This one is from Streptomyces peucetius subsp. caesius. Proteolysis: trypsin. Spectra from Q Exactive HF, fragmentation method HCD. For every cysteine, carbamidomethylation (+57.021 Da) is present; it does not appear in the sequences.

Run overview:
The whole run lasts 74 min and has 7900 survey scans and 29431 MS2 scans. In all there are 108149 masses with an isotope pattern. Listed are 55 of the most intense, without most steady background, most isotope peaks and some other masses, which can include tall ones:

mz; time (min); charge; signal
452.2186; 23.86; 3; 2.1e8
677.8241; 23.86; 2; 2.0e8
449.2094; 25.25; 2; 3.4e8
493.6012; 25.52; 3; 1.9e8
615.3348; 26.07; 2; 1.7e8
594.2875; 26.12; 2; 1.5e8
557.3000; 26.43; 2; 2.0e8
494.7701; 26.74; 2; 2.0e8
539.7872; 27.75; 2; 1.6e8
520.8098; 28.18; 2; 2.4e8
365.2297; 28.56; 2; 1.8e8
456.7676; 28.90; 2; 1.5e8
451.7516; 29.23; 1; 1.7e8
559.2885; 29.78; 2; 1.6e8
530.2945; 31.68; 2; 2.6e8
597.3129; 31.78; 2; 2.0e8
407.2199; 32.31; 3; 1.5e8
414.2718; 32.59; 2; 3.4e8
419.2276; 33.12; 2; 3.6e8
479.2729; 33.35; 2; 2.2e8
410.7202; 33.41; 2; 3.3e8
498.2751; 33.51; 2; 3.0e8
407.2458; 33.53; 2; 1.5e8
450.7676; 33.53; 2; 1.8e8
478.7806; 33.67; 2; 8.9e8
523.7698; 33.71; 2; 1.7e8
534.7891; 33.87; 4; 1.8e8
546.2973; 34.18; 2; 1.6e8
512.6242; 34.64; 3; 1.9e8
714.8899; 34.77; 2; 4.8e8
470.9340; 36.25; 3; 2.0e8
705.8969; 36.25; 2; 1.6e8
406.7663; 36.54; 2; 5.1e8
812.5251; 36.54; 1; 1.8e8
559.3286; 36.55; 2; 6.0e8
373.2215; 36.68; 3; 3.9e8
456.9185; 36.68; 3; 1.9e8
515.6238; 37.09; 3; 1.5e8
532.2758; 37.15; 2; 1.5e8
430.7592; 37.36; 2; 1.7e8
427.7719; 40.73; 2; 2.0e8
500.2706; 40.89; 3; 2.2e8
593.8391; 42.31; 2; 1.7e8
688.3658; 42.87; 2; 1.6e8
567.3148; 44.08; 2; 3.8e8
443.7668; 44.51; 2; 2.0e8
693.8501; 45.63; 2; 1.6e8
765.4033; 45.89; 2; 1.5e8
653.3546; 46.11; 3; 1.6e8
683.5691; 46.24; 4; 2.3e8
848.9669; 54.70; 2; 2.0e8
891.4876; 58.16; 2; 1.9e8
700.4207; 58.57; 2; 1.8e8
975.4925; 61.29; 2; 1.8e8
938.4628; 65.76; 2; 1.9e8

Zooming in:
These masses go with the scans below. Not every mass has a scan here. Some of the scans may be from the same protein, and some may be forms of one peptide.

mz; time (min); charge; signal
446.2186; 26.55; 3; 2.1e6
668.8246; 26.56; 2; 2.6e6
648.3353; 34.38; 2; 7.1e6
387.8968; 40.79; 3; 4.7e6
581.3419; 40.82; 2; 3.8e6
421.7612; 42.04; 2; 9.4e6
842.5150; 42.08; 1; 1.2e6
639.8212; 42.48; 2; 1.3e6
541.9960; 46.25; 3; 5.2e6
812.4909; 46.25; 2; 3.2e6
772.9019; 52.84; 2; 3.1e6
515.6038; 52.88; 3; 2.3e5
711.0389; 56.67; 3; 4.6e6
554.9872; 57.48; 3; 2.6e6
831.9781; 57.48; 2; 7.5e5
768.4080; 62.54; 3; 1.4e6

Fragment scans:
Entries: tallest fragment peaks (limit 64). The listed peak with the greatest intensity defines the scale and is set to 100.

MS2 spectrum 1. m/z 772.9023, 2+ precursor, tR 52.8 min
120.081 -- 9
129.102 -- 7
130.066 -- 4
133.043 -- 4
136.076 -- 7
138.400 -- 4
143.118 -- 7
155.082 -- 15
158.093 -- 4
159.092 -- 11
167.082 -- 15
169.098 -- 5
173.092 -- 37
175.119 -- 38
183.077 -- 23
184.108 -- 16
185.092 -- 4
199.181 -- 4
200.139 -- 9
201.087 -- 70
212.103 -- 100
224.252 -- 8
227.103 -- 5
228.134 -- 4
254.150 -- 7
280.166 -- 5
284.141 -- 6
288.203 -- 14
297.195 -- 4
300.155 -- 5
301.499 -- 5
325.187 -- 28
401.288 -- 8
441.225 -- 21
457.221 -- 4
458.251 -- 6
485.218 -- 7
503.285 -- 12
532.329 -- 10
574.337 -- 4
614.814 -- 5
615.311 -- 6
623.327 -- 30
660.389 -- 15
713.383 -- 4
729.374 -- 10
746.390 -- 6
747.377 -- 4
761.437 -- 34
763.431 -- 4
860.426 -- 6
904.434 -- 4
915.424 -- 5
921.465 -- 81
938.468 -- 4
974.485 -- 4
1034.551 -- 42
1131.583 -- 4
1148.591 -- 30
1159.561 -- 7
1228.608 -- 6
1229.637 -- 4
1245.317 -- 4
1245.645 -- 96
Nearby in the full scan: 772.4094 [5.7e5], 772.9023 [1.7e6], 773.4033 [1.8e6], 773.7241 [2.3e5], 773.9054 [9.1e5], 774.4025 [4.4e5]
Proposed sequence: EAVPNICTQMLLR
P(correct): 0.99
Source protein: Pyruvate carboxylase (OGH68_01335, A0ABY6HZW2)
Ion assignments: 175.119 [y1] | 288.203 [y2] | 401.288 [y3] | 532.329 [y4] | 660.389 [y5] | 761.437 [y6] | 921.465 [y7] | 1034.551 [y8] | 1148.591 [y9] | 1245.645 [y10] | 623.327 [y10^2+] | 201.087 [b2] | 300.155 [b3] | 158.093 [y1-NH3] | 904.434 [y7-NH3] | 614.814 [y10-NH3^2+] | 183.077 [b2-H2O] | 173.092 [a2] | 184.108 [internal-PN-CO] | 200.139 [internal-NI-CO] | 212.103 [internal-PN] | 228.134 [internal-NI] | 325.187 [internal-PNI] | 485.218 [internal-PNIC] | 133.043 [immonium C(cam)] | 615.311 [y10-NH3^2+ M+1]

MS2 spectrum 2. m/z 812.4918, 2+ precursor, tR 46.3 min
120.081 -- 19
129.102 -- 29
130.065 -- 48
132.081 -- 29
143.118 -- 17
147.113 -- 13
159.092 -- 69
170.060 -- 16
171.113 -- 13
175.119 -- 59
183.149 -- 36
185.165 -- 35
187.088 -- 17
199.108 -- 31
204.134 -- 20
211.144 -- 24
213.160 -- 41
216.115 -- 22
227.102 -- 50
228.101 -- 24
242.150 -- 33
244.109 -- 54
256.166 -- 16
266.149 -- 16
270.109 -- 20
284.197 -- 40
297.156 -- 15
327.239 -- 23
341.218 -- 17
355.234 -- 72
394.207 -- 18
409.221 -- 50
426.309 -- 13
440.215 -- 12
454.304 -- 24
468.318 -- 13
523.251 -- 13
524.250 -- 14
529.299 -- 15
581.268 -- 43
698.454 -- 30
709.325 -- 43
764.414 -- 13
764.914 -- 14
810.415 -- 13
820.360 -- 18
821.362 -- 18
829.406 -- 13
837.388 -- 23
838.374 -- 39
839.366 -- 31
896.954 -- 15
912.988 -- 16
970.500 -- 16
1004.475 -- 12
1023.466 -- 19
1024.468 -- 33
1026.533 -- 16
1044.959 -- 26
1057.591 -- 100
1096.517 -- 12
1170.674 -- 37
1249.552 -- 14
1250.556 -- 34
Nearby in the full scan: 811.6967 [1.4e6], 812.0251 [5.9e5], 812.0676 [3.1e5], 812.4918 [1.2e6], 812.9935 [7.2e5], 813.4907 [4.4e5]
Proposed sequence: VLAAVLPQDVKLETK
P(correct): 0.90
Ion assignments: 147.113 [y1] | 1057.591 [y9] | 529.299 [y9^2+] | 1170.674 [y10] | 213.160 [b2] | 284.197 [b3] | 355.234 [b4] | 454.304 [b5] | 129.102 [y1-H2O] | 185.165 [a2] | 327.239 [a4] | 426.309 [a5] | 242.150 [internal-AAV] | 256.166 [internal-LAA] | 440.215 [internal-PQDV]
Probable second peptide in the scan: GWTPPAQEEGEPEWQQGDSFR [z=3] - 175.119 [y1] | 244.109 [b2] | 409.221 [y3] | 524.250 [y4] | 581.268 [y5] | 709.325 [y6] | 837.388 [y7] | 1023.466 [y8]

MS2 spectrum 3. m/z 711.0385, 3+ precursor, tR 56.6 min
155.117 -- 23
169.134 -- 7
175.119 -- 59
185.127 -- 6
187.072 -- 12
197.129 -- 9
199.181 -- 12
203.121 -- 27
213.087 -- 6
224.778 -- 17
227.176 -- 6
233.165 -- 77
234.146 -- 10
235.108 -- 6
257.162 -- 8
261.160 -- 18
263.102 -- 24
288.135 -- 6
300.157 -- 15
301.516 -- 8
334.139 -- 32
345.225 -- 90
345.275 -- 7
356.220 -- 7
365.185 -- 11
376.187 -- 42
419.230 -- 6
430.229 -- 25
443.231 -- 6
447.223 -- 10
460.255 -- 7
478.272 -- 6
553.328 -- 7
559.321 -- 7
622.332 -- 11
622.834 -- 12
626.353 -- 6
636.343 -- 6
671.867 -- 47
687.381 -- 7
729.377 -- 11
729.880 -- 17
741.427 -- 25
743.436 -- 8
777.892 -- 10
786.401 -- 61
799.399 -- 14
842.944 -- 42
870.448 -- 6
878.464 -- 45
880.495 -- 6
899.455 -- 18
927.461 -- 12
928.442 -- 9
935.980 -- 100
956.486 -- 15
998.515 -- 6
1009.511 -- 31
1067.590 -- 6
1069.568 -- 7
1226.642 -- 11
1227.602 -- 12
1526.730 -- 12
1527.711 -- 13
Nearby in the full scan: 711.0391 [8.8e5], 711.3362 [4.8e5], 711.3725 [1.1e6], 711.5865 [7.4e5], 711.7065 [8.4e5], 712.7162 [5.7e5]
Proposed sequence: IFDALNDVSQMRPAIDAVR
P(correct): 0.99
Source protein: Pyruvate carboxylase (OGH68_01335, A0ABY6HZW2)
Ion assignments: 175.119 [y1] | 345.225 [y3] | 460.255 [y4] | 741.427 [y7] | 622.332 [y11^2+] | 671.867 [y12^2+] | 729.377 [y13^2+] | 786.401 [y14^2+] | 842.944 [y15^2+] | 878.464 [y16^2+] | 935.980 [y17^2+] | 1009.511 [y18^2+] | 261.160 [b2] | 376.187 [b3] | 447.223 [b4] | 257.162 [y2-NH3] | 880.495 [y8-NH3] | 1226.642 [y11-NH3] | 777.892 [y14-NH3^2+] | 927.461 [y17-NH3^2+] | 233.165 [a2] | 419.230 [a4] | 185.127 [internal-AL] | 187.072 [internal-DA] | 235.108 [internal-FD-CO] | 263.102 [internal-FD] | 300.157 [internal-DAL] | 334.139 [internal-FDA] | 622.834 [y11^2+ M+1] | 729.880 [y13^2+ M+1]

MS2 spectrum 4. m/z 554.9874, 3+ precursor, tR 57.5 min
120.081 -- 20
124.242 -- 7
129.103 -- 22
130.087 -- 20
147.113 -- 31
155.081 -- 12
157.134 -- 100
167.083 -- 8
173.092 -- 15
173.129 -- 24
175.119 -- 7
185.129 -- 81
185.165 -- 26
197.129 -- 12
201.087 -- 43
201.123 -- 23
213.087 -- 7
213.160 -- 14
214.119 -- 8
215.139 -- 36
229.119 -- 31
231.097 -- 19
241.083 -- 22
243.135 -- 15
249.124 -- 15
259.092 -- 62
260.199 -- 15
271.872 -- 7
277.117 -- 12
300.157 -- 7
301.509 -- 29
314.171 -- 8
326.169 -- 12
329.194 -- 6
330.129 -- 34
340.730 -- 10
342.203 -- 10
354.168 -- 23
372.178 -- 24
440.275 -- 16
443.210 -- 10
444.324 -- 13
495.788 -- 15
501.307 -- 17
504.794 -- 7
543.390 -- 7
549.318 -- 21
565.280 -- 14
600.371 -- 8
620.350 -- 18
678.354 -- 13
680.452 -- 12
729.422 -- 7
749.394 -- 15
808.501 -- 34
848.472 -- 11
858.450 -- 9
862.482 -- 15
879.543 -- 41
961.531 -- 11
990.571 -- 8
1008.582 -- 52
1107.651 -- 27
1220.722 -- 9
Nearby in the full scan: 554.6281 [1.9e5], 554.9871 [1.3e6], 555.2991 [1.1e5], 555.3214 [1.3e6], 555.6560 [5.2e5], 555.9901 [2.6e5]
Proposed sequence: LAEEIVEAGAHVLAIK
P(correct): 0.99
Source protein: Pyruvate carboxylase (OGH68_01335, A0ABY6HZW2)
Ion assignments: 147.113 [y1] | 260.199 [y2] | 444.324 [y4] | 543.390 [y5] | 680.452 [y6] | 340.730 [y6^2+] | 808.501 [y8] | 879.543 [y9] | 440.275 [y9^2+] | 1008.582 [y10] | 504.794 [y10^2+] | 1107.651 [y11] | 1220.722 [y12] | 185.129 [b2] | 314.171 [b3] | 443.210 [b4] | 129.103 [y1-H2O] | 130.087 [y1-NH3] | 990.571 [y10-H2O] | 495.788 [y10-H2O^2+] | 157.134 [a2] | 549.318 [p-NH3^3+] | 173.092 [internal-AE-CO] | 185.165 [internal-IV-CO] | 201.087 [internal-AE] | 201.123 [internal-VE-CO] | 213.160 [internal-IV] | 215.139 [internal-EI-CO] | 229.119 [internal-VE] | 231.097 [internal-EE-CO] | 241.083 [internal-EE-H2O] | 243.135 [internal-EI] | 259.092 [internal-EE] | 300.157 [internal-VEA] | 330.129 [internal-AEE] | 342.203 [internal-EIV] | 354.168 [internal-EEI-H2O] | 372.178 [internal-EEI]

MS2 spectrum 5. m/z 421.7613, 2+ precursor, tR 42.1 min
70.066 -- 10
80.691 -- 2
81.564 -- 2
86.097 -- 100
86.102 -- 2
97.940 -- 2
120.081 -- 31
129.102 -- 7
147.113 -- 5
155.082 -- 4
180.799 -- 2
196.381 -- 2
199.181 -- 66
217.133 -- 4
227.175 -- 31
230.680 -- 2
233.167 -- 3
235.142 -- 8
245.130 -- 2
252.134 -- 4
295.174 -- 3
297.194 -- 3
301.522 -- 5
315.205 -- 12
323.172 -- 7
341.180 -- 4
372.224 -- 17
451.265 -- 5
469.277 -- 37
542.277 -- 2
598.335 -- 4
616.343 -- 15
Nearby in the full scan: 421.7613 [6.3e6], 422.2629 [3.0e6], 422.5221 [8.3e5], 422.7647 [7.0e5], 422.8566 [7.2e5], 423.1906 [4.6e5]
Proposed sequence: LLFPGPAK
P(correct): 0.99
Source protein: Pyruvate carboxylase (OGH68_01335, A0ABY6HZW2)
Ion assignments: 147.113 [y1] | 315.205 [y3] | 372.224 [y4] | 469.277 [y5] | 235.142 [y5^2+] | 616.343 [y6] | 227.175 [b2] | 129.102 [y1-H2O] | 297.194 [y3-H2O] | 199.181 [a2] | 155.082 [internal-PG] | 217.133 [internal-FP-CO] | 245.130 [internal-FP] | 252.134 [internal-PGP] | 323.172 [internal-PGPA] | 70.066 [immonium P] | 86.097 [immonium L/I] | 120.081 [immonium F]

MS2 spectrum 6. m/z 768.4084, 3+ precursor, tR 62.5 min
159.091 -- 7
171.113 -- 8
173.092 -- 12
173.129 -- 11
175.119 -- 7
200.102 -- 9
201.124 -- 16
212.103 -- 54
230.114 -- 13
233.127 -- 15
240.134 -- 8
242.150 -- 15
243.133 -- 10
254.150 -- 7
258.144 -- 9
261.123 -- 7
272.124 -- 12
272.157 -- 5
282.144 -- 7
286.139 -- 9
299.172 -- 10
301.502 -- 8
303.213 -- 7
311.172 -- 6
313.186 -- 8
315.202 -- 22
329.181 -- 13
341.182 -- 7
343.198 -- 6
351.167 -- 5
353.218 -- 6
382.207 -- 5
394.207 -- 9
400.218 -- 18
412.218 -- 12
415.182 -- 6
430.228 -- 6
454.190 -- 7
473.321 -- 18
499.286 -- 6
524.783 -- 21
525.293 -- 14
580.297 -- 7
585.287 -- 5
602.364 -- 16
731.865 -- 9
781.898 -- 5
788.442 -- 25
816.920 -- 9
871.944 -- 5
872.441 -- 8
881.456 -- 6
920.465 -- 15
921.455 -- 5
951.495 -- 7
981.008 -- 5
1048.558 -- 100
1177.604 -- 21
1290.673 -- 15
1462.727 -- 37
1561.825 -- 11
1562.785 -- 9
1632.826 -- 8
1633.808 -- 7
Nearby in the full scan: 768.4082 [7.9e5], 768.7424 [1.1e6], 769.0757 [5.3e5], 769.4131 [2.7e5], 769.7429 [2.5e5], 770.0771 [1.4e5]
Proposed sequence: ATGLSLQAVGDLEPYWEAVRK
P(correct): 0.99
Source protein: Pyruvate carboxylase (OGH68_01335, A0ABY6HZW2)
Ion assignments: 303.213 [y2] | 473.321 [y4] | 602.364 [y5] | 788.442 [y6] | 951.495 [y7] | 1048.558 [y8] | 524.783 [y8^2+] | 1177.604 [y9] | 1290.673 [y10] | 1462.727 [y12] | 731.865 [y12^2+] | 1561.825 [y13] | 1632.826 [y14] | 816.920 [y14^2+] | 981.008 [y17^2+] | 173.092 [b2] | 230.114 [b3] | 343.198 [b4] | 430.228 [b5] | 580.297 [y9-H2O^2+] | 871.944 [y15-H2O^2+] | 872.441 [y15-NH3^2+] | 212.103 [b3-H2O] | 412.218 [b5-H2O] | 881.456 [b10-NH3] | 315.202 [a4] | 171.113 [internal-GL] | 173.129 [internal-LS-CO] | 200.102 [internal-QA] | 201.124 [internal-LS] | 233.127 [internal-PY-CO] | 240.134 [internal-GLS-H2O] | 242.150 [internal-LQ] | 243.133 [internal-LE] | 258.144 [internal-GLS] | 261.123 [internal-PY] | 272.124 [internal-VGD] | 286.139 [internal-GDL] | 299.172 [internal-QAV] | 311.172 [internal-SLQ-H2O] | 313.186 [internal-LQA] | 329.181 [internal-SLQ] | 400.218 [internal-SLQA] | 415.182 [internal-GDLE] | 159.091 [immonium W]

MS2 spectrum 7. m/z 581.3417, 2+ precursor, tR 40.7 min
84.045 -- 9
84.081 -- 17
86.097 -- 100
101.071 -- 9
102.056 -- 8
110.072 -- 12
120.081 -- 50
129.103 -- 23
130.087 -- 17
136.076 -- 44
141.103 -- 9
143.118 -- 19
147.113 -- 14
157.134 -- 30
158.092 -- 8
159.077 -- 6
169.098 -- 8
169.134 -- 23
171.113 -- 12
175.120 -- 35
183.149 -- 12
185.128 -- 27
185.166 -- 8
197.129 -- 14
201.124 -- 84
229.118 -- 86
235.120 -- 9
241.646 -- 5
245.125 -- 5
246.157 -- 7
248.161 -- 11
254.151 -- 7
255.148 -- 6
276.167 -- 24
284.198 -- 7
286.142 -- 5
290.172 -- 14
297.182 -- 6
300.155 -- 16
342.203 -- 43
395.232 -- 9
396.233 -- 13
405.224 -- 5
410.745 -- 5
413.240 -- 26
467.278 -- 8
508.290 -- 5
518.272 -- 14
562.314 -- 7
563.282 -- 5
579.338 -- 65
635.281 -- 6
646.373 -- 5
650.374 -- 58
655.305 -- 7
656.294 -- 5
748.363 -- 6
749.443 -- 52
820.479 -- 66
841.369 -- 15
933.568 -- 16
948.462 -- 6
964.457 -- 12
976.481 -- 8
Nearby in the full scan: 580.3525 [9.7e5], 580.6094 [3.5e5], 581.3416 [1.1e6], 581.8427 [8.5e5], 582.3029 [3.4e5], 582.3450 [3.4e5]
Proposed sequence: DLLAVAPHVAR
P(correct): 0.99
Source protein: Pyruvate carboxylase (OGH68_01335, A0ABY6HZW2)
Ion assignments: 175.120 [y1] | 246.157 [y2] | 579.338 [y5] | 290.172 [y5^2+] | 650.374 [y6] | 749.443 [y7] | 820.479 [y8] | 410.745 [y8^2+] | 933.568 [y9] | 229.118 [b2] | 342.203 [b3] | 413.240 [b4] | 158.092 [y1-NH3] | 562.314 [y5-NH3] | 395.232 [b4-H2O] | 201.124 [a2] | 141.103 [internal-AP-CO] | 143.118 [internal-AV-CO] | 157.134 [internal-LA-CO] | 169.098 [internal-AP] | 171.113 [internal-AV] | 185.128 [internal-LA] | 235.120 [internal-PH] | 284.198 [internal-LAV] | 405.224 [internal-VAPH] | 86.097 [immonium L/I] | 110.072 [immonium H]

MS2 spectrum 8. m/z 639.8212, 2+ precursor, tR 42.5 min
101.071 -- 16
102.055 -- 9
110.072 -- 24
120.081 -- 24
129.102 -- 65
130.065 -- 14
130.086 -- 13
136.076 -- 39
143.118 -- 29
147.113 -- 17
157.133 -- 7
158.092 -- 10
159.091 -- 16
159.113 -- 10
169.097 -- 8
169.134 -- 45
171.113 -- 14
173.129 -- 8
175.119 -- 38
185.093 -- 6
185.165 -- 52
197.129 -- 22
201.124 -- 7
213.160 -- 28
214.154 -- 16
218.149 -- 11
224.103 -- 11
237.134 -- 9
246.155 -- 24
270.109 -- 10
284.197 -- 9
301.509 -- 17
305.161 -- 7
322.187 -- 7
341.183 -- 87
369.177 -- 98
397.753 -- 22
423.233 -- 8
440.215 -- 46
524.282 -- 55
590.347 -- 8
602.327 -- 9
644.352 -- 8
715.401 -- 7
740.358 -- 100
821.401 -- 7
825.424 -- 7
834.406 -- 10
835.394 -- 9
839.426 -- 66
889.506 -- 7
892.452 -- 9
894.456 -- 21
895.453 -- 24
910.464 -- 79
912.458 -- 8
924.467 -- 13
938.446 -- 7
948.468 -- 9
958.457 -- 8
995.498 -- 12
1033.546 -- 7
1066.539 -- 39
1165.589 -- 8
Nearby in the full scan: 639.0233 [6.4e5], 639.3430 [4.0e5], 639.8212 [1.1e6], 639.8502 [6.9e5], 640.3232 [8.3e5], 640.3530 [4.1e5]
Proposed sequence: [Gln->pyro-Glu]-QSAVAVTDTTFR
P(correct): 0.99
Source protein: Pyruvate carboxylase (OGH68_01335, A0ABY6HZW2)
Ion assignments: 175.119 [y1] | 322.187 [y2] | 423.233 [y3] | 524.282 [y4] | 740.358 [y6] | 839.426 [y7] | 910.464 [y8] | 270.109 [b3] | 369.177 [b4] | 440.215 [b5] | 158.092 [y1-NH3] | 305.161 [y2-NH3] | 892.452 [y8-H2O] | 341.183 [a4] | 101.071 [immonium Q] | 120.081 [immonium F]

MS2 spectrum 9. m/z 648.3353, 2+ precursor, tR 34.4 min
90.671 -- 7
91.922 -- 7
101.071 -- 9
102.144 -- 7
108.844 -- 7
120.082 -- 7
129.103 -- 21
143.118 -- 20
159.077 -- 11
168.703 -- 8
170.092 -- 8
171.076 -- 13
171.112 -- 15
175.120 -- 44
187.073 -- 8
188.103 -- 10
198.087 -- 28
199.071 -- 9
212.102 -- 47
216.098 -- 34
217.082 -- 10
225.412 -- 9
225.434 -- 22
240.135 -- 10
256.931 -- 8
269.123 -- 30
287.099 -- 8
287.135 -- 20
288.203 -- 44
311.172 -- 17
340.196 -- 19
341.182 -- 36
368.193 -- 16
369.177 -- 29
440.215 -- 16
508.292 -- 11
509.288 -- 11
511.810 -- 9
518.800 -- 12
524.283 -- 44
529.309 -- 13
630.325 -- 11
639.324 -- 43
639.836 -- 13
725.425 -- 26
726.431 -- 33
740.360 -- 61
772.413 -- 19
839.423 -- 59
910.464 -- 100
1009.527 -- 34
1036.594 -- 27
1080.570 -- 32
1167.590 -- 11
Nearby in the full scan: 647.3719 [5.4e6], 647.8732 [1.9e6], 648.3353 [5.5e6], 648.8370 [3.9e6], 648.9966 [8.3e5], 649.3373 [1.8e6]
Against scan 8, this peptide measures about 17.03 Da heavier. Recurring here: that scan's y1, y4, y6, y7 and y8. Moved by the same mass: that scan's b3 to 287.135.
Proposed sequence: QSAVAVTDTTFR
P(correct): 0.99
Source protein: Pyruvate carboxylase (OGH68_01335, A0ABY6HZW2)
Ion assignments: 175.120 [y1] | 524.283 [y4] | 740.360 [y6] | 839.423 [y7] | 910.464 [y8] | 1009.527 [y9] | 1080.570 [y10] | 1167.590 [y11] | 216.098 [b2] | 287.135 [b3] | 198.087 [b2-H2O] | 199.071 [b2-NH3] | 269.123 [b3-H2O] | 368.193 [b4-H2O] | 369.177 [b4-NH3] | 440.215 [b5-NH3] | 101.071 [a1] | 188.103 [a2] | 639.324 [p-H2O^2+] | 143.118 [internal-AV-CO] | 159.077 [internal-SA] | 171.112 [internal-AV] | 217.082 [internal-TD] | 120.082 [immonium F]

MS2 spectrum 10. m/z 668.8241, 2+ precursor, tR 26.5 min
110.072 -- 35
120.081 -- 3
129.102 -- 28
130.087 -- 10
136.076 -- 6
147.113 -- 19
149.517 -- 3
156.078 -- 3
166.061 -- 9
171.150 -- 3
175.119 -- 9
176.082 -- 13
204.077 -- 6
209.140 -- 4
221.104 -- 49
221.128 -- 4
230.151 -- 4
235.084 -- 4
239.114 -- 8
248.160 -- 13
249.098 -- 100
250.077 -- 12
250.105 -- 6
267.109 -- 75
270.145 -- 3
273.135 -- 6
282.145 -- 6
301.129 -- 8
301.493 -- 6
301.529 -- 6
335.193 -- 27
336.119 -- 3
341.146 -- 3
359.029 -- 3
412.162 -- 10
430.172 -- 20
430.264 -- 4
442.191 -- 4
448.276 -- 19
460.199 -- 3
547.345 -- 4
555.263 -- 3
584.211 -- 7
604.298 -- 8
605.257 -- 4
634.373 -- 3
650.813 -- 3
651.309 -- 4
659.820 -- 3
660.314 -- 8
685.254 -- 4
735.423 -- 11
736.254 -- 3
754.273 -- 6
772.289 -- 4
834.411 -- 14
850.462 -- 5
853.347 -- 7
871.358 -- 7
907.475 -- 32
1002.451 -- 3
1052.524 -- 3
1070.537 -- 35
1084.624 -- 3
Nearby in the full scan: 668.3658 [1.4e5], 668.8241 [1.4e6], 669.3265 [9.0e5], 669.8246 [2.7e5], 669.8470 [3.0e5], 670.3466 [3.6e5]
Proposed sequence: EHYGDTSVLSTK
P(correct): 0.99
Source protein: Pyruvate carboxylase (OGH68_01335, A0ABY6HZW2)
Ion assignments: 147.113 [y1] | 248.160 [y2] | 335.193 [y3] | 448.276 [y4] | 547.345 [y5] | 634.373 [y6] | 735.423 [y7] | 907.475 [y9] | 1070.537 [y10] | 604.298 [y11^2+] | 267.109 [b2] | 430.172 [b3] | 1002.451 [b9] | 129.102 [y1-H2O] | 130.087 [y1-NH3] | 230.151 [y2-H2O] | 430.264 [y4-H2O] | 1052.524 [y10-H2O] | 249.098 [b2-H2O] | 412.162 [b3-H2O] | 584.211 [b5-H2O] | 685.254 [b6-H2O] | 772.289 [b7-H2O] | 871.358 [b8-H2O] | 239.114 [a2] | 659.820 [p-H2O^2+] | 660.314 [p-NH3^2+] | 273.135 [internal-HY-CO] | 301.129 [internal-HY] | 336.119 [internal-YGD] | 110.072 [immonium H] | 136.076 [immonium Y]

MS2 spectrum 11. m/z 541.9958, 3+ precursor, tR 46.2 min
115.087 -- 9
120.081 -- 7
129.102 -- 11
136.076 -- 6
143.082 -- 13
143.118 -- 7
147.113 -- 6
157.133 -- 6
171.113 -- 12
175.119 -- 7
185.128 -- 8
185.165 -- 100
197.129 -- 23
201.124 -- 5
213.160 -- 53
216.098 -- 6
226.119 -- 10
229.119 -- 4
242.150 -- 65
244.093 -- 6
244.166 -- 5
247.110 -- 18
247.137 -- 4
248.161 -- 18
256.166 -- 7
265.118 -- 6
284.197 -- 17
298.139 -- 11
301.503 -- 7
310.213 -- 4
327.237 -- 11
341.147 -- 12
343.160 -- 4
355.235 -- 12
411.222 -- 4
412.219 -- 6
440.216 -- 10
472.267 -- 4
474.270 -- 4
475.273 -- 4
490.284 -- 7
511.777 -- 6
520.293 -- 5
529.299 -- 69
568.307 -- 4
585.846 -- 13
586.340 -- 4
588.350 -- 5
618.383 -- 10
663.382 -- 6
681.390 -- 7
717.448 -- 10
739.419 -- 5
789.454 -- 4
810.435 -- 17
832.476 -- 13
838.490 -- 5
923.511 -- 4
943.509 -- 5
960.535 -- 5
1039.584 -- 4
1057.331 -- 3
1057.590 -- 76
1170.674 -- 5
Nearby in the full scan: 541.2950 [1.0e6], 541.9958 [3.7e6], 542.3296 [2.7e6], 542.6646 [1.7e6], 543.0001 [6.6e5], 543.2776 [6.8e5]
Same neutral mass as scan 2, at another charge and at about the same time. Shared peaks include that scan's b2, b3, b4, y1, y9, y9^2+ and y10.
Proposed sequence: VLAAVLPQDVKLETK
P(correct): 0.99
Ion assignments: 147.113 [y1] | 248.161 [y2] | 490.284 [y4] | 618.383 [y5] | 717.448 [y6] | 832.476 [y7] | 960.535 [y8] | 1057.590 [y9] | 529.299 [y9^2+] | 1170.674 [y10] | 585.846 [y10^2+] | 213.160 [b2] | 284.197 [b3] | 355.235 [b4] | 129.102 [y1-H2O] | 943.509 [y8-NH3] | 1039.584 [y9-H2O] | 520.293 [y9-H2O^2+] | 185.165 [a2] | 327.237 [a4] | 115.087 [internal-AA-CO] | 143.082 [internal-AA] | 143.118 [internal-AV-CO] | 157.133 [internal-LA-CO] | 171.113 [internal-AV] | 185.128 [internal-LA] | 216.098 [internal-QD-CO] | 226.119 [internal-PQ] | 242.150 [internal-AAV] | 244.093 [internal-QD] | 256.166 [internal-LAA] | 310.213 [internal-VLP] | 341.147 [internal-PQD] | 343.160 [internal-QDV] | 440.216 [internal-PQDV] | 568.307 [internal-PQDVK] | 681.390 [internal-PQDVKL]

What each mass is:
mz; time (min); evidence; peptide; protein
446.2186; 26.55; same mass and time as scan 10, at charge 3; EHYGDTSVLSTK; Pyruvate carboxylase (A0ABY6HZW2)
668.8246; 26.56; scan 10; EHYGDTSVLSTK; Pyruvate carboxylase (A0ABY6HZW2)
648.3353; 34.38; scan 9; QSAVAVTDTTFR; Pyruvate carboxylase (A0ABY6HZW2)
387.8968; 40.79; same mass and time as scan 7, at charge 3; DLLAVAPHVAR; Pyruvate carboxylase (A0ABY6HZW2)
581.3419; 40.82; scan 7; DLLAVAPHVAR; Pyruvate carboxylase (A0ABY6HZW2)
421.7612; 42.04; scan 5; LLFPGPAK; Pyruvate carboxylase (A0ABY6HZW2)
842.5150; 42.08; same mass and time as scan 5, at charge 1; LLFPGPAK; Pyruvate carboxylase (A0ABY6HZW2)
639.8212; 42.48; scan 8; [Gln->pyro-Glu]-QSAVAVTDTTFR; Pyruvate carboxylase (A0ABY6HZW2)
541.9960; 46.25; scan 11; VLAAVLPQDVKLETK; -
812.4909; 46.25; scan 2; VLAAVLPQDVKLETK; -
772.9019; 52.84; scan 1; EAVPNICTQMLLR; Pyruvate carboxylase (A0ABY6HZW2)
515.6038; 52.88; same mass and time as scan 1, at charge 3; EAVPNICTQMLLR; Pyruvate carboxylase (A0ABY6HZW2)
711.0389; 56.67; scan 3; IFDALNDVSQMRPAIDAVR; Pyruvate carboxylase (A0ABY6HZW2)
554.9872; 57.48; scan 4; LAEEIVEAGAHVLAIK; Pyruvate carboxylase (A0ABY6HZW2)
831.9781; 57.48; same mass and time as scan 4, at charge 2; LAEEIVEAGAHVLAIK; Pyruvate carboxylase (A0ABY6HZW2)
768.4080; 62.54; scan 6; ATGLSLQAVGDLEPYWEAVRK; Pyruvate carboxylase (A0ABY6HZW2)

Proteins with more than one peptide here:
- Scans 1, 3, 4, 5, 6, 7, 8, 9 and 10: 8 peptides of Pyruvate carboxylase (OGH68_01335, A0ABY6HZW2). These scans cover residues 522-533, 548-558, 594-606, 638-656, 689-704, 785-805, 959-966 and 973-984 of its 1126 residues.